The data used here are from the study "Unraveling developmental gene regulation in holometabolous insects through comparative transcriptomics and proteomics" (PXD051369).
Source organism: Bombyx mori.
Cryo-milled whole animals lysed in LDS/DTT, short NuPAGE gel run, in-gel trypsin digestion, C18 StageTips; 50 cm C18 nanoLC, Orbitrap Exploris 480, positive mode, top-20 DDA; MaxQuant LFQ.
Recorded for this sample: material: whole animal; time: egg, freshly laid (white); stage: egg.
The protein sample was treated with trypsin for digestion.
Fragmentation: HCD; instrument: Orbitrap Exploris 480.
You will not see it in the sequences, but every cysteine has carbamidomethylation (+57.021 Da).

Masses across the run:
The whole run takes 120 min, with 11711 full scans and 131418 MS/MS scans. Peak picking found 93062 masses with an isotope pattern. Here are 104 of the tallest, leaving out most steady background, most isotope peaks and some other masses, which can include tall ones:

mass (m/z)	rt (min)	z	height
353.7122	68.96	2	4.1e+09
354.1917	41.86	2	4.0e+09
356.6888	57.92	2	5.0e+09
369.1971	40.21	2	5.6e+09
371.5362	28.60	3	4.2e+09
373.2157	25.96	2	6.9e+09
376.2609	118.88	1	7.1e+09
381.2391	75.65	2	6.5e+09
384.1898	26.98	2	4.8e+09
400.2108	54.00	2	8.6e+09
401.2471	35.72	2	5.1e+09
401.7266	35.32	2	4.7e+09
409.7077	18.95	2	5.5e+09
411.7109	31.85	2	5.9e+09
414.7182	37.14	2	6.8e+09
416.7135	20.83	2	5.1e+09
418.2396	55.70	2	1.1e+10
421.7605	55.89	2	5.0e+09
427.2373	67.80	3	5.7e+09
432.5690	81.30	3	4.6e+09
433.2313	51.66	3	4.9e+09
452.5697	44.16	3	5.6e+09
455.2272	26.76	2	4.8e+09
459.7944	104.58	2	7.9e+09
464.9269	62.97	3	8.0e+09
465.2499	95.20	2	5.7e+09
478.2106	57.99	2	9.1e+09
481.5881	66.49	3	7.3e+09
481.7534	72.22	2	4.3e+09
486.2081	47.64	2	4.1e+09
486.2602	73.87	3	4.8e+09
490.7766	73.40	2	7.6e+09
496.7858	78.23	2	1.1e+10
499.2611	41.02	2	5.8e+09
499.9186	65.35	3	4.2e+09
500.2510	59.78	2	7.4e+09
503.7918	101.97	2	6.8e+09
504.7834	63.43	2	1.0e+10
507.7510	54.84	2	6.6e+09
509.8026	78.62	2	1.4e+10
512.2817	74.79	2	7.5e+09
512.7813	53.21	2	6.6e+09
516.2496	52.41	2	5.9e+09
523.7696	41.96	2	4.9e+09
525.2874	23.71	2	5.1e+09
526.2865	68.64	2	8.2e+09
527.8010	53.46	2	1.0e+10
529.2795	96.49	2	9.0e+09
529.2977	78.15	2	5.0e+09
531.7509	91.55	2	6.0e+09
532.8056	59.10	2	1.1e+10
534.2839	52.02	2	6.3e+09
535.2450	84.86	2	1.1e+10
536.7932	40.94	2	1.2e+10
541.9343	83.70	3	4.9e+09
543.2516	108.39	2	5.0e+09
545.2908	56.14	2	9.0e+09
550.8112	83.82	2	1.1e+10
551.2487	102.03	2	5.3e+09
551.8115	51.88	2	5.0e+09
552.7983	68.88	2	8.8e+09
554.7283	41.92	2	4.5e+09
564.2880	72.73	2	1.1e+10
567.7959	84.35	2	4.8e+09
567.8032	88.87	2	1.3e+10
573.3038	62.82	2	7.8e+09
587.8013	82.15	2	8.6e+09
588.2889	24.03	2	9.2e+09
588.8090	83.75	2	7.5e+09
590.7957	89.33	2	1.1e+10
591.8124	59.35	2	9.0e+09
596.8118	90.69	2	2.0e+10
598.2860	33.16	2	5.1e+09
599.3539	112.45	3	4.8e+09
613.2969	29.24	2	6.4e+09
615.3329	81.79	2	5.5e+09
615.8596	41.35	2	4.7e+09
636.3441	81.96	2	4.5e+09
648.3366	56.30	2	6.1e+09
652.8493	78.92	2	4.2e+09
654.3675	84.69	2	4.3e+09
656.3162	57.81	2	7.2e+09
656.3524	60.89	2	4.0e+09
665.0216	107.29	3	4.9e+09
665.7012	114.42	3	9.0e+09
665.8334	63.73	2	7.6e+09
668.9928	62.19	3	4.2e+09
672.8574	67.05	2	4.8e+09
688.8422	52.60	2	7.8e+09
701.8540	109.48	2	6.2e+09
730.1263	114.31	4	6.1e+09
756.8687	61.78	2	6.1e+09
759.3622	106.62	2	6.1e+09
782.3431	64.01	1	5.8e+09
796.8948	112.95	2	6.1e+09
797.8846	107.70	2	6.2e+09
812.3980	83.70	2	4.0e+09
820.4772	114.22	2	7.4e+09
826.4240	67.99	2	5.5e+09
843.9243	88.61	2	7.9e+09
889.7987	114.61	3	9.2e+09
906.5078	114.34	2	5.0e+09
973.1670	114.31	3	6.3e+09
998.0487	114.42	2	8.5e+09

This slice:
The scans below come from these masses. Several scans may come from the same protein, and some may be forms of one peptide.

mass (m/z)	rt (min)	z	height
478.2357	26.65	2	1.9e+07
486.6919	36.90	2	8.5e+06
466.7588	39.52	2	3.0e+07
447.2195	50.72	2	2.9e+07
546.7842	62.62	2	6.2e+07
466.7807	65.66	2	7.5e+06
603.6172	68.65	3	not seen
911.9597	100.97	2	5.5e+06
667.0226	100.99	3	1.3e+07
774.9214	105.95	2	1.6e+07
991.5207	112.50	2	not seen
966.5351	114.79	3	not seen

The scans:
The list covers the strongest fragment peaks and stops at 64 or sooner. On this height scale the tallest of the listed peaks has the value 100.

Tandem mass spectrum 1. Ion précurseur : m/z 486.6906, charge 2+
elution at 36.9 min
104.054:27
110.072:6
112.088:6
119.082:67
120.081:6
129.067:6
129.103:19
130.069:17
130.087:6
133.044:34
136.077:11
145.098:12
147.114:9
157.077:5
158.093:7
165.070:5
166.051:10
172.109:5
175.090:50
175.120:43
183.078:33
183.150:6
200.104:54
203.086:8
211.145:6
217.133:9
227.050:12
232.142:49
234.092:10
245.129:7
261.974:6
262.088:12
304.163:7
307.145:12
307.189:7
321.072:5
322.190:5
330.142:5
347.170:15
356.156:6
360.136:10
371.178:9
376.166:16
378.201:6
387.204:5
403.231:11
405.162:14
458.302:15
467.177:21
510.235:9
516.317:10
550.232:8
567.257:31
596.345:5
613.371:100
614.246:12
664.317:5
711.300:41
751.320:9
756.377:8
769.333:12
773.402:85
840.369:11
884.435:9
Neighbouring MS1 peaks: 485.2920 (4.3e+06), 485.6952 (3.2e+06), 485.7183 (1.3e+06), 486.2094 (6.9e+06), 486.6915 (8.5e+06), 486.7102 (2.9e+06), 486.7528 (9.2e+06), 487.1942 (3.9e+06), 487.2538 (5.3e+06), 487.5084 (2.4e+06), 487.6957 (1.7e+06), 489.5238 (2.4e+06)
Proposed peptide: TCPFCCK
Confidence: fairly confident
Fragment annotation: 120.081 is Imm-F | 129.103 is y1-H2O | 130.087 is y1-NH3 | 133.044 is Imm-C(cam) | 147.114 is y1 | 234.092 is a2 | 262.088 is b2 | 307.145 is y2 | 356.156 is y5(2+) | 467.177 is y3 | 614.246 is y4 | 711.300 is y5
Further peaks fit a co-eluting peptide: AQCPIVER, 2+, precursor 486.75. Ions: 175.120 is y1 | 200.104 is b2 | 304.163 is y2 | 360.136 is b3 | 403.231 is y3 | 516.317 is y4 | 613.371 is y5 | 773.402 is y6

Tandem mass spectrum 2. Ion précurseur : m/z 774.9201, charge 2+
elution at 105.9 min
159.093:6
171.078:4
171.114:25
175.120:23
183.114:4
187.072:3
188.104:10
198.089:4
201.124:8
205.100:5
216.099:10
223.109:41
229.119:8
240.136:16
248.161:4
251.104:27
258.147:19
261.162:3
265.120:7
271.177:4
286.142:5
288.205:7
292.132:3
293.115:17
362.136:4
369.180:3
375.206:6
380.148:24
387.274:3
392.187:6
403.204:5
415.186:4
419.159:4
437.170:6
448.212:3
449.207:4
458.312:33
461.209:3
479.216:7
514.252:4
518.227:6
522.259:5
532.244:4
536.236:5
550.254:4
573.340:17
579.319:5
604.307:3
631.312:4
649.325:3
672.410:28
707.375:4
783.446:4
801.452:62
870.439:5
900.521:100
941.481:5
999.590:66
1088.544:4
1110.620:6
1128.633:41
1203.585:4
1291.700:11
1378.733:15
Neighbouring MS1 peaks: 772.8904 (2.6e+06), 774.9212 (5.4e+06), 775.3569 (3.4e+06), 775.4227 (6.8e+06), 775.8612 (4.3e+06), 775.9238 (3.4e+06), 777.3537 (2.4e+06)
Proposed peptide: GISYEVVEVDAVLR
Confidence: confident
Fragment annotation: 171.114 is b2 | 175.120 is y1 | 183.114 is internal IS-H2O | 187.072 is internal DA | 201.124 is internal IS | 223.109 is internal SY-CO | 229.119 is internal EV | 240.136 is b3-H2O | 251.104 is internal SY | 258.147 is b3 | 265.120 is internal YE-CO | 271.177 is y2-NH3 | 286.142 is internal VDA | 288.205 is y2 | 293.115 is internal YE | 362.136 is internal SYE-H2O | 380.148 is internal SYE | 387.274 is y3 | 392.187 is internal YEV | 403.204 is b4-H2O | 415.186 is internal EVDA | 458.312 is y4 | 479.216 is internal SYEV | 522.259 is a5 | 532.244 is b5-H2O | 550.254 is b5 | 573.340 is y5 | 631.312 is b6-H2O | 649.325 is b6 | 672.410 is y6 | 783.446 is y7-H2O | 801.452 is y7 | 900.521 is y8 | 999.590 is y9 | 1110.620 is y10-H2O | 1128.633 is y10 | 1291.700 is y11 | 1378.733 is y12

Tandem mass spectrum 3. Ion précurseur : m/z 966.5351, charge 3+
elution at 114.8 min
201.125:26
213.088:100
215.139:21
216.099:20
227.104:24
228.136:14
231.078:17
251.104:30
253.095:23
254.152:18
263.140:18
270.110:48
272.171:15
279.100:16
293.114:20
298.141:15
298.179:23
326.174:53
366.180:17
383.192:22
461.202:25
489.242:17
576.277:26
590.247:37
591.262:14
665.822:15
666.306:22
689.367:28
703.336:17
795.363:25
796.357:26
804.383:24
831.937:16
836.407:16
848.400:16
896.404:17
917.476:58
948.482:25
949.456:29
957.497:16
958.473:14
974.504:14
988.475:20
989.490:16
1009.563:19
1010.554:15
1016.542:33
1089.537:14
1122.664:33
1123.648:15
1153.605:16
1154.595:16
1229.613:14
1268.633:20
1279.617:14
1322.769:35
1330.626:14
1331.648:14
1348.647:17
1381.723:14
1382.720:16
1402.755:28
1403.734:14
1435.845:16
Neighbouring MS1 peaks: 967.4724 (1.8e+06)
Proposed peptide: VDGGYQQLLDSTAIISILETYLLDKK with an M+1 precursor
Confidence: tentative
Fragment annotation: 974.504 is b9 | 1009.563 is y8 | 1089.537 is b10 | 1122.664 is y9 | 1322.769 is y11 | 1330.626 is b13-H2O | 1348.647 is b13 | 1435.845 is y12

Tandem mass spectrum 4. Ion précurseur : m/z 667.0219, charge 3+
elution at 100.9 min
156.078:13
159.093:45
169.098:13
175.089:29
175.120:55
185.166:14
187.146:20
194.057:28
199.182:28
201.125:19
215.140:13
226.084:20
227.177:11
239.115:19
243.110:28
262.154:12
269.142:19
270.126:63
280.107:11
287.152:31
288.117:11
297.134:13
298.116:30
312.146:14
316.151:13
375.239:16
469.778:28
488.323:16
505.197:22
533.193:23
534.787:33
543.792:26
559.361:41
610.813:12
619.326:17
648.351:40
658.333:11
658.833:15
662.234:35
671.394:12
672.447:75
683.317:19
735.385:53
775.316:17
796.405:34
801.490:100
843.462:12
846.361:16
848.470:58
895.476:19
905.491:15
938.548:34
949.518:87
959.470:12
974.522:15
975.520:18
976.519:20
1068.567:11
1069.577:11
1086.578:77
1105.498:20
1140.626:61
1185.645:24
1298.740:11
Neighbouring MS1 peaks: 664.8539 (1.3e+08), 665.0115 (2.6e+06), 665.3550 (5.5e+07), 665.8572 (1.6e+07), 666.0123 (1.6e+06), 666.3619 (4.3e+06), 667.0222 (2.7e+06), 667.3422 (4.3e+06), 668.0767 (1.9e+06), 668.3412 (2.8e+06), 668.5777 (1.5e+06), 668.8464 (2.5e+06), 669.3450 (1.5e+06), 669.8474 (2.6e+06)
Proposed peptide: QWADTVLVHTLSPNVYR
Confidence: confident
Fragment annotation: 159.093 is Imm-W | 175.120 is y1 | 287.152 is a2 | 297.134 is b2-H2O | 316.151 is internal DTV | 534.787 is y9-H2O(2+) | 543.792 is y9(2+) | 648.351 is y5 | 683.317 is b6-H2O | 735.385 is y6 | 796.405 is b7-H2O | 848.470 is y7 | 895.476 is b8-H2O | 949.518 is y8 | 1068.567 is y9-H2O | 1069.577 is y9-H2O iso1 | 1086.578 is y9 | 1185.645 is y10 | 1298.740 is y11

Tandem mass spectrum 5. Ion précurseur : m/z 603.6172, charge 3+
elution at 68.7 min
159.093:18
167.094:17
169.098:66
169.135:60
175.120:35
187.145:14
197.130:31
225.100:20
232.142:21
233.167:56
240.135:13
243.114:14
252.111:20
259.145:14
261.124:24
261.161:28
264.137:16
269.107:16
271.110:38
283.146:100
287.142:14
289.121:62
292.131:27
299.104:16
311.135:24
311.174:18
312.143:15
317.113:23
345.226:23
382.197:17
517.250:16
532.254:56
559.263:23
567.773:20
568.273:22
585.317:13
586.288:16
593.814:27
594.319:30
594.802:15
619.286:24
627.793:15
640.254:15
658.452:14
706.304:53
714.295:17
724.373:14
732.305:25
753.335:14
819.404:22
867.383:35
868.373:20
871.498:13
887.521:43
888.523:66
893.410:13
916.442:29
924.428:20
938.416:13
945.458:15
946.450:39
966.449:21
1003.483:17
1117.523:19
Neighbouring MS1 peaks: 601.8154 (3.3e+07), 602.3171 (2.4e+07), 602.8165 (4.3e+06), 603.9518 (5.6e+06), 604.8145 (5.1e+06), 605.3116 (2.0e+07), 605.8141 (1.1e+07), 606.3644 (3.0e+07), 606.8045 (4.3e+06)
Proposed peptide: YFIMHNSPLSNDNEK
Confidence: fairly confident
Fragment annotation: 283.146 is a2 | 311.135 is b2 | 559.263 is y10(2+) | 619.286 is y11-NH3(2+) | 627.793 is y11(2+) | 706.304 is y6 | 893.410 is b7 | 916.442 is y8 | 1003.483 is y9 | 1117.523 is y10

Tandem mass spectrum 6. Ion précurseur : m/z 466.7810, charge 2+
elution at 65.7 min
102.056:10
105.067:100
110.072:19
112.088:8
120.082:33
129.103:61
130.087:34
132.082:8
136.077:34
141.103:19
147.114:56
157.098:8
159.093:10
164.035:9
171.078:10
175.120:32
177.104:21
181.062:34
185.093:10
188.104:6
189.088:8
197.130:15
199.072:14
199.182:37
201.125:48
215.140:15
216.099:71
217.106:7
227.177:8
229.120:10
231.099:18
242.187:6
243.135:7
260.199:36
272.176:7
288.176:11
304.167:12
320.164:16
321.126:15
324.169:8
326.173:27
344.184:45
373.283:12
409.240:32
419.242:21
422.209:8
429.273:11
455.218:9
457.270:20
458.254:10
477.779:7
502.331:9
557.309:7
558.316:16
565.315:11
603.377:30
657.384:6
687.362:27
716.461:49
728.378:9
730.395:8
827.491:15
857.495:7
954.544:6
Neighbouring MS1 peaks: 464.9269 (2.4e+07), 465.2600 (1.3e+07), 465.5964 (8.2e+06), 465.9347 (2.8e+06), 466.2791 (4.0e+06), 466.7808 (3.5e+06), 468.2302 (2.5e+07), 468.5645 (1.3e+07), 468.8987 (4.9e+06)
Proposed peptide: SQLTEIIK with an M+1 precursor
Confidence: confident
Fragment annotation: 102.056 is Imm-E | 129.103 is y1-H2O | 130.087 is y1-NH3 | 147.114 is y1 | 188.104 is a2 | 199.072 is b2-NH3 | 216.099 is b2 | 242.187 is y2-H2O | 260.199 is y2 | 326.173 is internal LTE-H2O | 344.184 is internal LTE | 373.283 is y3 | 457.270 is p-H2O(2+) | 502.331 is y4 | 603.377 is y5 | 716.461 is y6 | 827.491 is y7-NH3

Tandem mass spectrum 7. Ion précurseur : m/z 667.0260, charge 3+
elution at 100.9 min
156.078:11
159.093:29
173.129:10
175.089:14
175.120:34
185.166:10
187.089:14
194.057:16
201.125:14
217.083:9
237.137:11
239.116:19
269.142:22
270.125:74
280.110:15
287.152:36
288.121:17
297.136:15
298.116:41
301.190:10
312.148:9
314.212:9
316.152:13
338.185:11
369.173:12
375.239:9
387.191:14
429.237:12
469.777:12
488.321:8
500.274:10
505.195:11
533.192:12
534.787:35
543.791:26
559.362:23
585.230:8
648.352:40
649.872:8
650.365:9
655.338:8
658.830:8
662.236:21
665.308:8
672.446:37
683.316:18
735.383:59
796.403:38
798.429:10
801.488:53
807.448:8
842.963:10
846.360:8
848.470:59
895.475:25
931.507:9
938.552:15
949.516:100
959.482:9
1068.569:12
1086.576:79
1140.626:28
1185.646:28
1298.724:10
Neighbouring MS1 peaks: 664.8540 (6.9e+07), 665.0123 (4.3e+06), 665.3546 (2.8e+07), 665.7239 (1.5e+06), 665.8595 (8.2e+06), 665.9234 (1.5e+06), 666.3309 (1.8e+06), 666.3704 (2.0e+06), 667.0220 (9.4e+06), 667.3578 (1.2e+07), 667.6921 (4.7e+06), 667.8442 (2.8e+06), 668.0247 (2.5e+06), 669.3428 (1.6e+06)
Same precursor as scan 4 and at about the same time. Recurring here: scan 4's y5, y6, y7, y8, y9, y9(2+), y10 and y11.
Proposed peptide: QWADTVLVHTLSPNVYR
Confidence: fairly confident
Fragment annotation: 159.093 is Imm-W | 173.129 is internal TV-CO | 175.120 is y1 | 201.125 is internal TV | 217.083 is internal DT | 237.137 is internal VH | 239.116 is internal HT | 287.152 is a2 | 288.121 is internal ADT | 297.136 is b2-H2O | 314.212 is internal TVL | 316.152 is internal DTV | 338.185 is y2 | 387.191 is internal ADTV | 429.237 is internal DTVL | 534.787 is y9-H2O(2+) | 543.791 is y9(2+) | 585.230 is b5-NH3 | 648.352 is y5 | 649.872 is y11(2+) | 683.316 is b6-H2O | 735.383 is y6 | 796.403 is b7-H2O | 798.429 is y14-H2O(2+) | 807.448 is y14(2+) | 842.963 is y15(2+) | 848.470 is y7 | 895.475 is b8-H2O | 931.507 is y8-H2O | 949.516 is y8 | 1068.569 is y9-H2O | 1086.576 is y9 | 1185.646 is y10 | 1298.724 is y11

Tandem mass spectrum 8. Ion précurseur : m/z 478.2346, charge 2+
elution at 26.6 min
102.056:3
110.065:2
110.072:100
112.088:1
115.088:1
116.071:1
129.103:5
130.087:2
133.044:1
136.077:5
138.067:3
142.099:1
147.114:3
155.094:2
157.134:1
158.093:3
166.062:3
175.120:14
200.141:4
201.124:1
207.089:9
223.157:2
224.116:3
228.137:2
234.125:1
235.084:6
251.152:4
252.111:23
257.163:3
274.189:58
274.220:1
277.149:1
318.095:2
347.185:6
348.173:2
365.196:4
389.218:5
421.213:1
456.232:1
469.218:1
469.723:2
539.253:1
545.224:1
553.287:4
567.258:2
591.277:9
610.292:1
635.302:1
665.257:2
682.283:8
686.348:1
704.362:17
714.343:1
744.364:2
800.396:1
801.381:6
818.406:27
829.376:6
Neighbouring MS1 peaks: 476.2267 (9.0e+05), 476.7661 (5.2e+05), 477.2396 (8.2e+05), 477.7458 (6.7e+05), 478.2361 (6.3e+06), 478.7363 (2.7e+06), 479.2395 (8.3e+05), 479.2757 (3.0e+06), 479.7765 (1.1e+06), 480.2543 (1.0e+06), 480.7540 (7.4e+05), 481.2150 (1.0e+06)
Proposed peptide: HNISDDVR
Confidence: confident
Fragment annotation: 110.072 is Imm-H | 112.088 is Imm-R-NH3 | 158.093 is y1-NH3 | 175.120 is y1 | 200.141 is internal NI-CO | 201.124 is internal IS | 224.116 is a2 | 228.137 is internal NI | 235.084 is b2-NH3 | 252.111 is b2 | 257.163 is y2-NH3 | 274.189 is y2 | 318.095 is internal SDD | 347.185 is b3-H2O | 365.196 is b3 | 389.218 is y3 | 469.723 is p-NH3(2+) | 567.258 is b5 | 591.277 is y5 | 665.257 is b6-NH3 | 682.283 is b6 | 686.348 is y6-H2O | 704.362 is y6 | 800.396 is y7-H2O | 801.381 is y7-NH3 | 818.406 is y7

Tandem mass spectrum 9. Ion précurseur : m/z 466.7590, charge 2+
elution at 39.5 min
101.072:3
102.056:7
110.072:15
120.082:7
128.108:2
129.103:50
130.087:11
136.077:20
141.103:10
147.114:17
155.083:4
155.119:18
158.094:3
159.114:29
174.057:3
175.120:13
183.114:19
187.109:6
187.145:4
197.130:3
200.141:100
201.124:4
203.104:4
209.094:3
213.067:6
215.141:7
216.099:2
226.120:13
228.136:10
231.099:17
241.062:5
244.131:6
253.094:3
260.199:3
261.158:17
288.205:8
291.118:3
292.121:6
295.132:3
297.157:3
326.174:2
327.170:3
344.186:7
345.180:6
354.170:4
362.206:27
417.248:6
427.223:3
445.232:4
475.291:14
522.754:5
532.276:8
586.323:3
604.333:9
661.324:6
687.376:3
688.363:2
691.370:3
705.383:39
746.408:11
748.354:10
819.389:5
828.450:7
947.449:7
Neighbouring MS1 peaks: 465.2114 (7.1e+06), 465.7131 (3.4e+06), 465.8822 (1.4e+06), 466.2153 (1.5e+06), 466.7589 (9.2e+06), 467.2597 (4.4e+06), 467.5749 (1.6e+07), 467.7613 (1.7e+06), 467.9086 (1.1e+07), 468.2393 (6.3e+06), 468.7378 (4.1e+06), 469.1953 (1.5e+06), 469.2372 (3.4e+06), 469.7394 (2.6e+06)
Proposed peptide: NITEITNK
Confidence: confident
Fragment annotation: 102.056 is Imm-E | 129.103 is y1-H2O | 130.087 is y1-NH3 | 147.114 is y1 | 187.145 is internal IT-CO | 197.130 is internal IT-H2O | 200.141 is a2 | 203.104 is internal TE-CO | 215.141 is internal IT | 216.099 is internal TN | 228.136 is b2 | 231.099 is internal TE | 244.131 is y2-NH3 | 261.158 is y2 | 344.186 is y6-H2O(2+) | 345.180 is y3-NH3 | 362.206 is y3 | 445.232 is internal TEIT | 475.291 is y4 | 586.323 is y5-H2O | 604.333 is y5 | 687.376 is y6-H2O | 688.363 is y6-NH3 | 705.383 is y6
Further peaks fit a co-eluting peptide: IDKPGAASEDELR, 3+, precursor 467.57. Ions: 175.120 is y1 | 288.205 is y2 | 417.248 is y3 | 532.276 is y4 | 661.324 is y5 | 748.354 is y6 | 819.389 is y7 | 947.449 is y9

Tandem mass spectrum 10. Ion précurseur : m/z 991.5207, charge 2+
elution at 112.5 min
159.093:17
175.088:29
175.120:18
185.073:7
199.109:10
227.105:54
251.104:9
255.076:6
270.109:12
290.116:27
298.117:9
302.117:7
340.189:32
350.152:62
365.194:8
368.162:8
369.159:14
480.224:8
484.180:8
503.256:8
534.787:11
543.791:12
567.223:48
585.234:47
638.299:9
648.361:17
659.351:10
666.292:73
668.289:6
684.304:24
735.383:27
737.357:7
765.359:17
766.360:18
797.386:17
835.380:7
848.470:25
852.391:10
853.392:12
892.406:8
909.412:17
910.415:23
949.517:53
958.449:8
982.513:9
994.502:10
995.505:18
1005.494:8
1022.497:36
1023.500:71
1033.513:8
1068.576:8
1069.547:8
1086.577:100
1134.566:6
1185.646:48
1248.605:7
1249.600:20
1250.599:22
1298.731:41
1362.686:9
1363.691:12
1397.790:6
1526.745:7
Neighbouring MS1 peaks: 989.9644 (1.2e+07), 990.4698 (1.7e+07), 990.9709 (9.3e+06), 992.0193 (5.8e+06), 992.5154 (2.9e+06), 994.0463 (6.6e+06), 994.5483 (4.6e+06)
Compared with scan 4, this peptide measures about 17.02 Da lighter. Shared peaks include scan 4's y1, y6, y7, y8, y9, y9(2+), y10 and y11.
Proposed peptide: (pyro)-QWADTVLVHTLSPNVYR
Confidence: confident
Fragment annotation: 159.093 is Imm-W | 175.120 is y1 | 298.117 is b2 | 369.159 is b3 | 534.787 is y9-H2O(2+) | 543.791 is y9(2+) | 567.223 is b5-H2O | 585.234 is b5 | 666.292 is b6-H2O | 684.304 is b6 | 735.383 is y6 | 797.386 is b7 | 848.470 is y7 | 949.517 is y8 | 982.513 is p-H2O(2+) | 1033.513 is b9 | 1069.547 is y9-NH3 | 1086.577 is y9 | 1134.566 is b10 | 1185.646 is y10 | 1298.731 is y11 | 1397.790 is y12

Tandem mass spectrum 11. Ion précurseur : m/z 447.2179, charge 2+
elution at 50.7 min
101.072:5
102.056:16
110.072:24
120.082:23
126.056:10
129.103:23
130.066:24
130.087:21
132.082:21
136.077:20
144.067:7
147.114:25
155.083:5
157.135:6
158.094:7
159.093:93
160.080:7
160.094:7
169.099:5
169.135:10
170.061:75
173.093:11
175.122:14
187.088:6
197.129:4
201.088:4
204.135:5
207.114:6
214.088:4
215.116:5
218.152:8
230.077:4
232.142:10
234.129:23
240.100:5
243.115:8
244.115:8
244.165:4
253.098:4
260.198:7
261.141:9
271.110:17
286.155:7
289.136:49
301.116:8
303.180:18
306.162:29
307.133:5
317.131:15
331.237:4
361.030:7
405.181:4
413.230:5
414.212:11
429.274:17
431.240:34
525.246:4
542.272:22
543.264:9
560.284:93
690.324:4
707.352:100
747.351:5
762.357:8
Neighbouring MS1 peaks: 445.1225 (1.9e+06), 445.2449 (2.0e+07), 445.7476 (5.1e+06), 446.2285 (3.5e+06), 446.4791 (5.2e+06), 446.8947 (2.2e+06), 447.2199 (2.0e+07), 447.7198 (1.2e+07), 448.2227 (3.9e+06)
Proposed peptide: WFEQAGR
Confidence: confident
Fragment annotation: 101.072 is Imm-Q | 102.056 is Imm-E | 120.082 is Imm-F | 158.094 is y1-NH3 | 159.093 is Imm-W | 160.094 is Imm-W iso1 | 175.122 is y1 | 215.116 is y2-NH3 | 232.142 is y2 | 286.155 is y3-NH3 | 303.180 is y3 | 306.162 is a2 | 405.181 is internal FEQ | 413.230 is y4-H2O | 414.212 is y4-NH3 | 431.240 is y4 | 542.272 is y5-H2O | 560.284 is y5 | 690.324 is y6-NH3 | 707.352 is y6

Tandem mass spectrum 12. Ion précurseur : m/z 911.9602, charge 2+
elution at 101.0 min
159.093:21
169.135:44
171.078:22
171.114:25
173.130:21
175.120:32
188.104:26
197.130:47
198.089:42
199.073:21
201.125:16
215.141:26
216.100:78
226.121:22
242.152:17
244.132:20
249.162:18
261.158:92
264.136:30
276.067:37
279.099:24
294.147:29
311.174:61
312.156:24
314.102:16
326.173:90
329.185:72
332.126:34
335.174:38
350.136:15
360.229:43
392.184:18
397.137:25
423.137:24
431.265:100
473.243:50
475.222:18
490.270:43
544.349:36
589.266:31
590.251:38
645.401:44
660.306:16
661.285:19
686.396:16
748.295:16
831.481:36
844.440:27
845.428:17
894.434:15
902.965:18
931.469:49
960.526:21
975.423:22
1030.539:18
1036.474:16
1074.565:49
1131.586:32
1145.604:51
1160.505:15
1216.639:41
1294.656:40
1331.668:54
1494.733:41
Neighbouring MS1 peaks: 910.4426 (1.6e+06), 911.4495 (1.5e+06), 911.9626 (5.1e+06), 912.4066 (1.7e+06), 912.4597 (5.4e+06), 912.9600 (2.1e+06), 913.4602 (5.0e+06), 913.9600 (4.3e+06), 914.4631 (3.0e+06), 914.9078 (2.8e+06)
Proposed peptide: QSLYDAANEWTIAVNK
Confidence: confident
Fragment annotation: 159.093 is Imm-W | 171.114 is internal AV | 173.130 is internal SL-CO | 188.104 is a2 | 197.130 is internal TI-H2O | 198.089 is b2-H2O | 199.073 is b2-NH3 | 201.125 is internal SL | 215.141 is internal TI | 216.100 is b2 | 244.132 is y2-NH3 | 261.158 is y2 | 279.099 is internal YD | 311.174 is b3-H2O | 312.156 is b3-NH3 | 329.185 is b3 | 350.136 is internal YDA | 360.229 is y3 | 392.184 is internal LYD | 431.265 is y4 | 475.222 is b4-NH3 | 544.349 is y5 | 589.266 is b5-H2O | 590.251 is b5-NH3 | 645.401 is y6 | 660.306 is b6-H2O | 661.285 is b6-NH3 | 831.481 is y7 | 960.526 is y8 | 1074.565 is y9 | 1145.604 is y10 | 1160.505 is b10-H2O | 1216.639 is y11 | 1331.668 is y12 | 1494.733 is y13

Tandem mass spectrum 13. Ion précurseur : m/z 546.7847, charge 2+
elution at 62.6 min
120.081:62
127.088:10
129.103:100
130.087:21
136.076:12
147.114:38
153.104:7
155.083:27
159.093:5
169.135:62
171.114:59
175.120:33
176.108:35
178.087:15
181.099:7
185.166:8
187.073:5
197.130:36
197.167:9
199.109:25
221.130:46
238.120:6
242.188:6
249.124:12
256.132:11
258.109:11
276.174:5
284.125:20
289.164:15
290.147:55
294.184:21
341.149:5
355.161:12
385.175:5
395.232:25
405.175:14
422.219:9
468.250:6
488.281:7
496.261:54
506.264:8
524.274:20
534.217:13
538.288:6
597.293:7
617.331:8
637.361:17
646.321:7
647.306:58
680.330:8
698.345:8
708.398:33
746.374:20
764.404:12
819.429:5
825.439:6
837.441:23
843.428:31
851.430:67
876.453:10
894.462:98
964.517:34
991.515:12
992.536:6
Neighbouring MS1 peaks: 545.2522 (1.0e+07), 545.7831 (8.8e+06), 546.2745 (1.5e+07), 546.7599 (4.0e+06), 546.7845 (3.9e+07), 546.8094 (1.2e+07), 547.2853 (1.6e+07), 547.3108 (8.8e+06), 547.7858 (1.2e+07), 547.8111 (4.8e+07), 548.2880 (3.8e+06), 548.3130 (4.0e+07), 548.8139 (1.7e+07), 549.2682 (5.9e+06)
Proposed peptide: TPGEALETFK
Confidence: confident
Fragment annotation: 120.081 is Imm-F | 127.088 is internal PG-CO | 129.103 is y1-H2O | 130.087 is y1-NH3 | 147.114 is y1 | 155.083 is internal PG | 171.114 is a2 | 181.099 is b2-H2O | 187.073 is internal GE | 199.109 is b2 | 221.130 is internal TF-CO | 238.120 is b3-H2O | 249.124 is internal TF | 256.132 is b3 | 258.109 is internal GEA | 276.174 is y2-H2O | 284.125 is internal PGE | 294.184 is y2 | 355.161 is internal PGEA | 385.175 is b4 | 395.232 is y3 | 468.250 is internal PGEAL | 496.261 is y9(2+) | 506.264 is y4-H2O | 524.274 is y4 | 597.293 is internal PGEALE | 637.361 is y5 | 680.330 is b7-H2O | 698.345 is b7 | 708.398 is y6 | 819.429 is y7-H2O | 837.441 is y7 | 876.453 is y8-H2O | 894.462 is y8 | 991.515 is y9
Further peaks fit a co-eluting peptide: KLSFEEIAR, 2+, precursor 546.81. Ions: 175.120 is y1 | 242.188 is b2 | 617.331 is y5 | 764.404 is y6 | 851.430 is y7 | 964.517 is y8

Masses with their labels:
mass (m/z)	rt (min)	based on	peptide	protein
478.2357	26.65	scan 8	HNISDDVR	Glutaredoxin domain-containing protein (A0A8R2GBD8)
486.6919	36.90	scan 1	TCPFCCK	Glutaredoxin domain-containing protein (A0A8R2GBD8)
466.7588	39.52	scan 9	NITEITNK	Glutaredoxin domain-containing protein (A0A8R2GBD8)
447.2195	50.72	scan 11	WFEQAGR	Glutaredoxin domain-containing protein (A0A8R2GBD8)
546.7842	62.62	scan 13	TPGEALETFK	Glutaredoxin domain-containing protein (A0A8R2GBD8)
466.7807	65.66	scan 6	SQLTEIIK with an M+1 precursor	Glutaredoxin domain-containing protein (A0A8R2GBD8)
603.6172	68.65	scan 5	YFIMHNSPLSNDNEK	Glutaredoxin domain-containing protein (A0A8R2GBD8)
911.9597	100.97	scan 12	QSLYDAANEWTIAVNK	Glutaredoxin domain-containing protein (A0A8R2GBD8)
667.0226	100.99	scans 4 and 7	QWADTVLVHTLSPNVYR	Glutaredoxin domain-containing protein (A0A8R2GBD8)
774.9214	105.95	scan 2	GISYEVVEVDAVLR	Glutaredoxin domain-containing protein (A0A8R2GBD8)
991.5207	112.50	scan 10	(pyro)-QWADTVLVHTLSPNVYR	Glutaredoxin domain-containing protein (A0A8R2GBD8)
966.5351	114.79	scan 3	VDGGYQQLLDSTAIISILETYLLDKK with an M+1 precursor (uncertain)	Glutaredoxin domain-containing protein (A0A8R2GBD8), if the peptide is right

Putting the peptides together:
- Scans 1, 2, 4, 5, 6, 7, 8, 9, 10, 11, 12 and 13: 10 peptides of Glutaredoxin domain-containing protein (A0A8R2GBD8). These scans cover residues 110-116, 125-138, 182-189, 203-225, 236-269 and 301-324 of its 387 residues. Scan 3 may belong here too.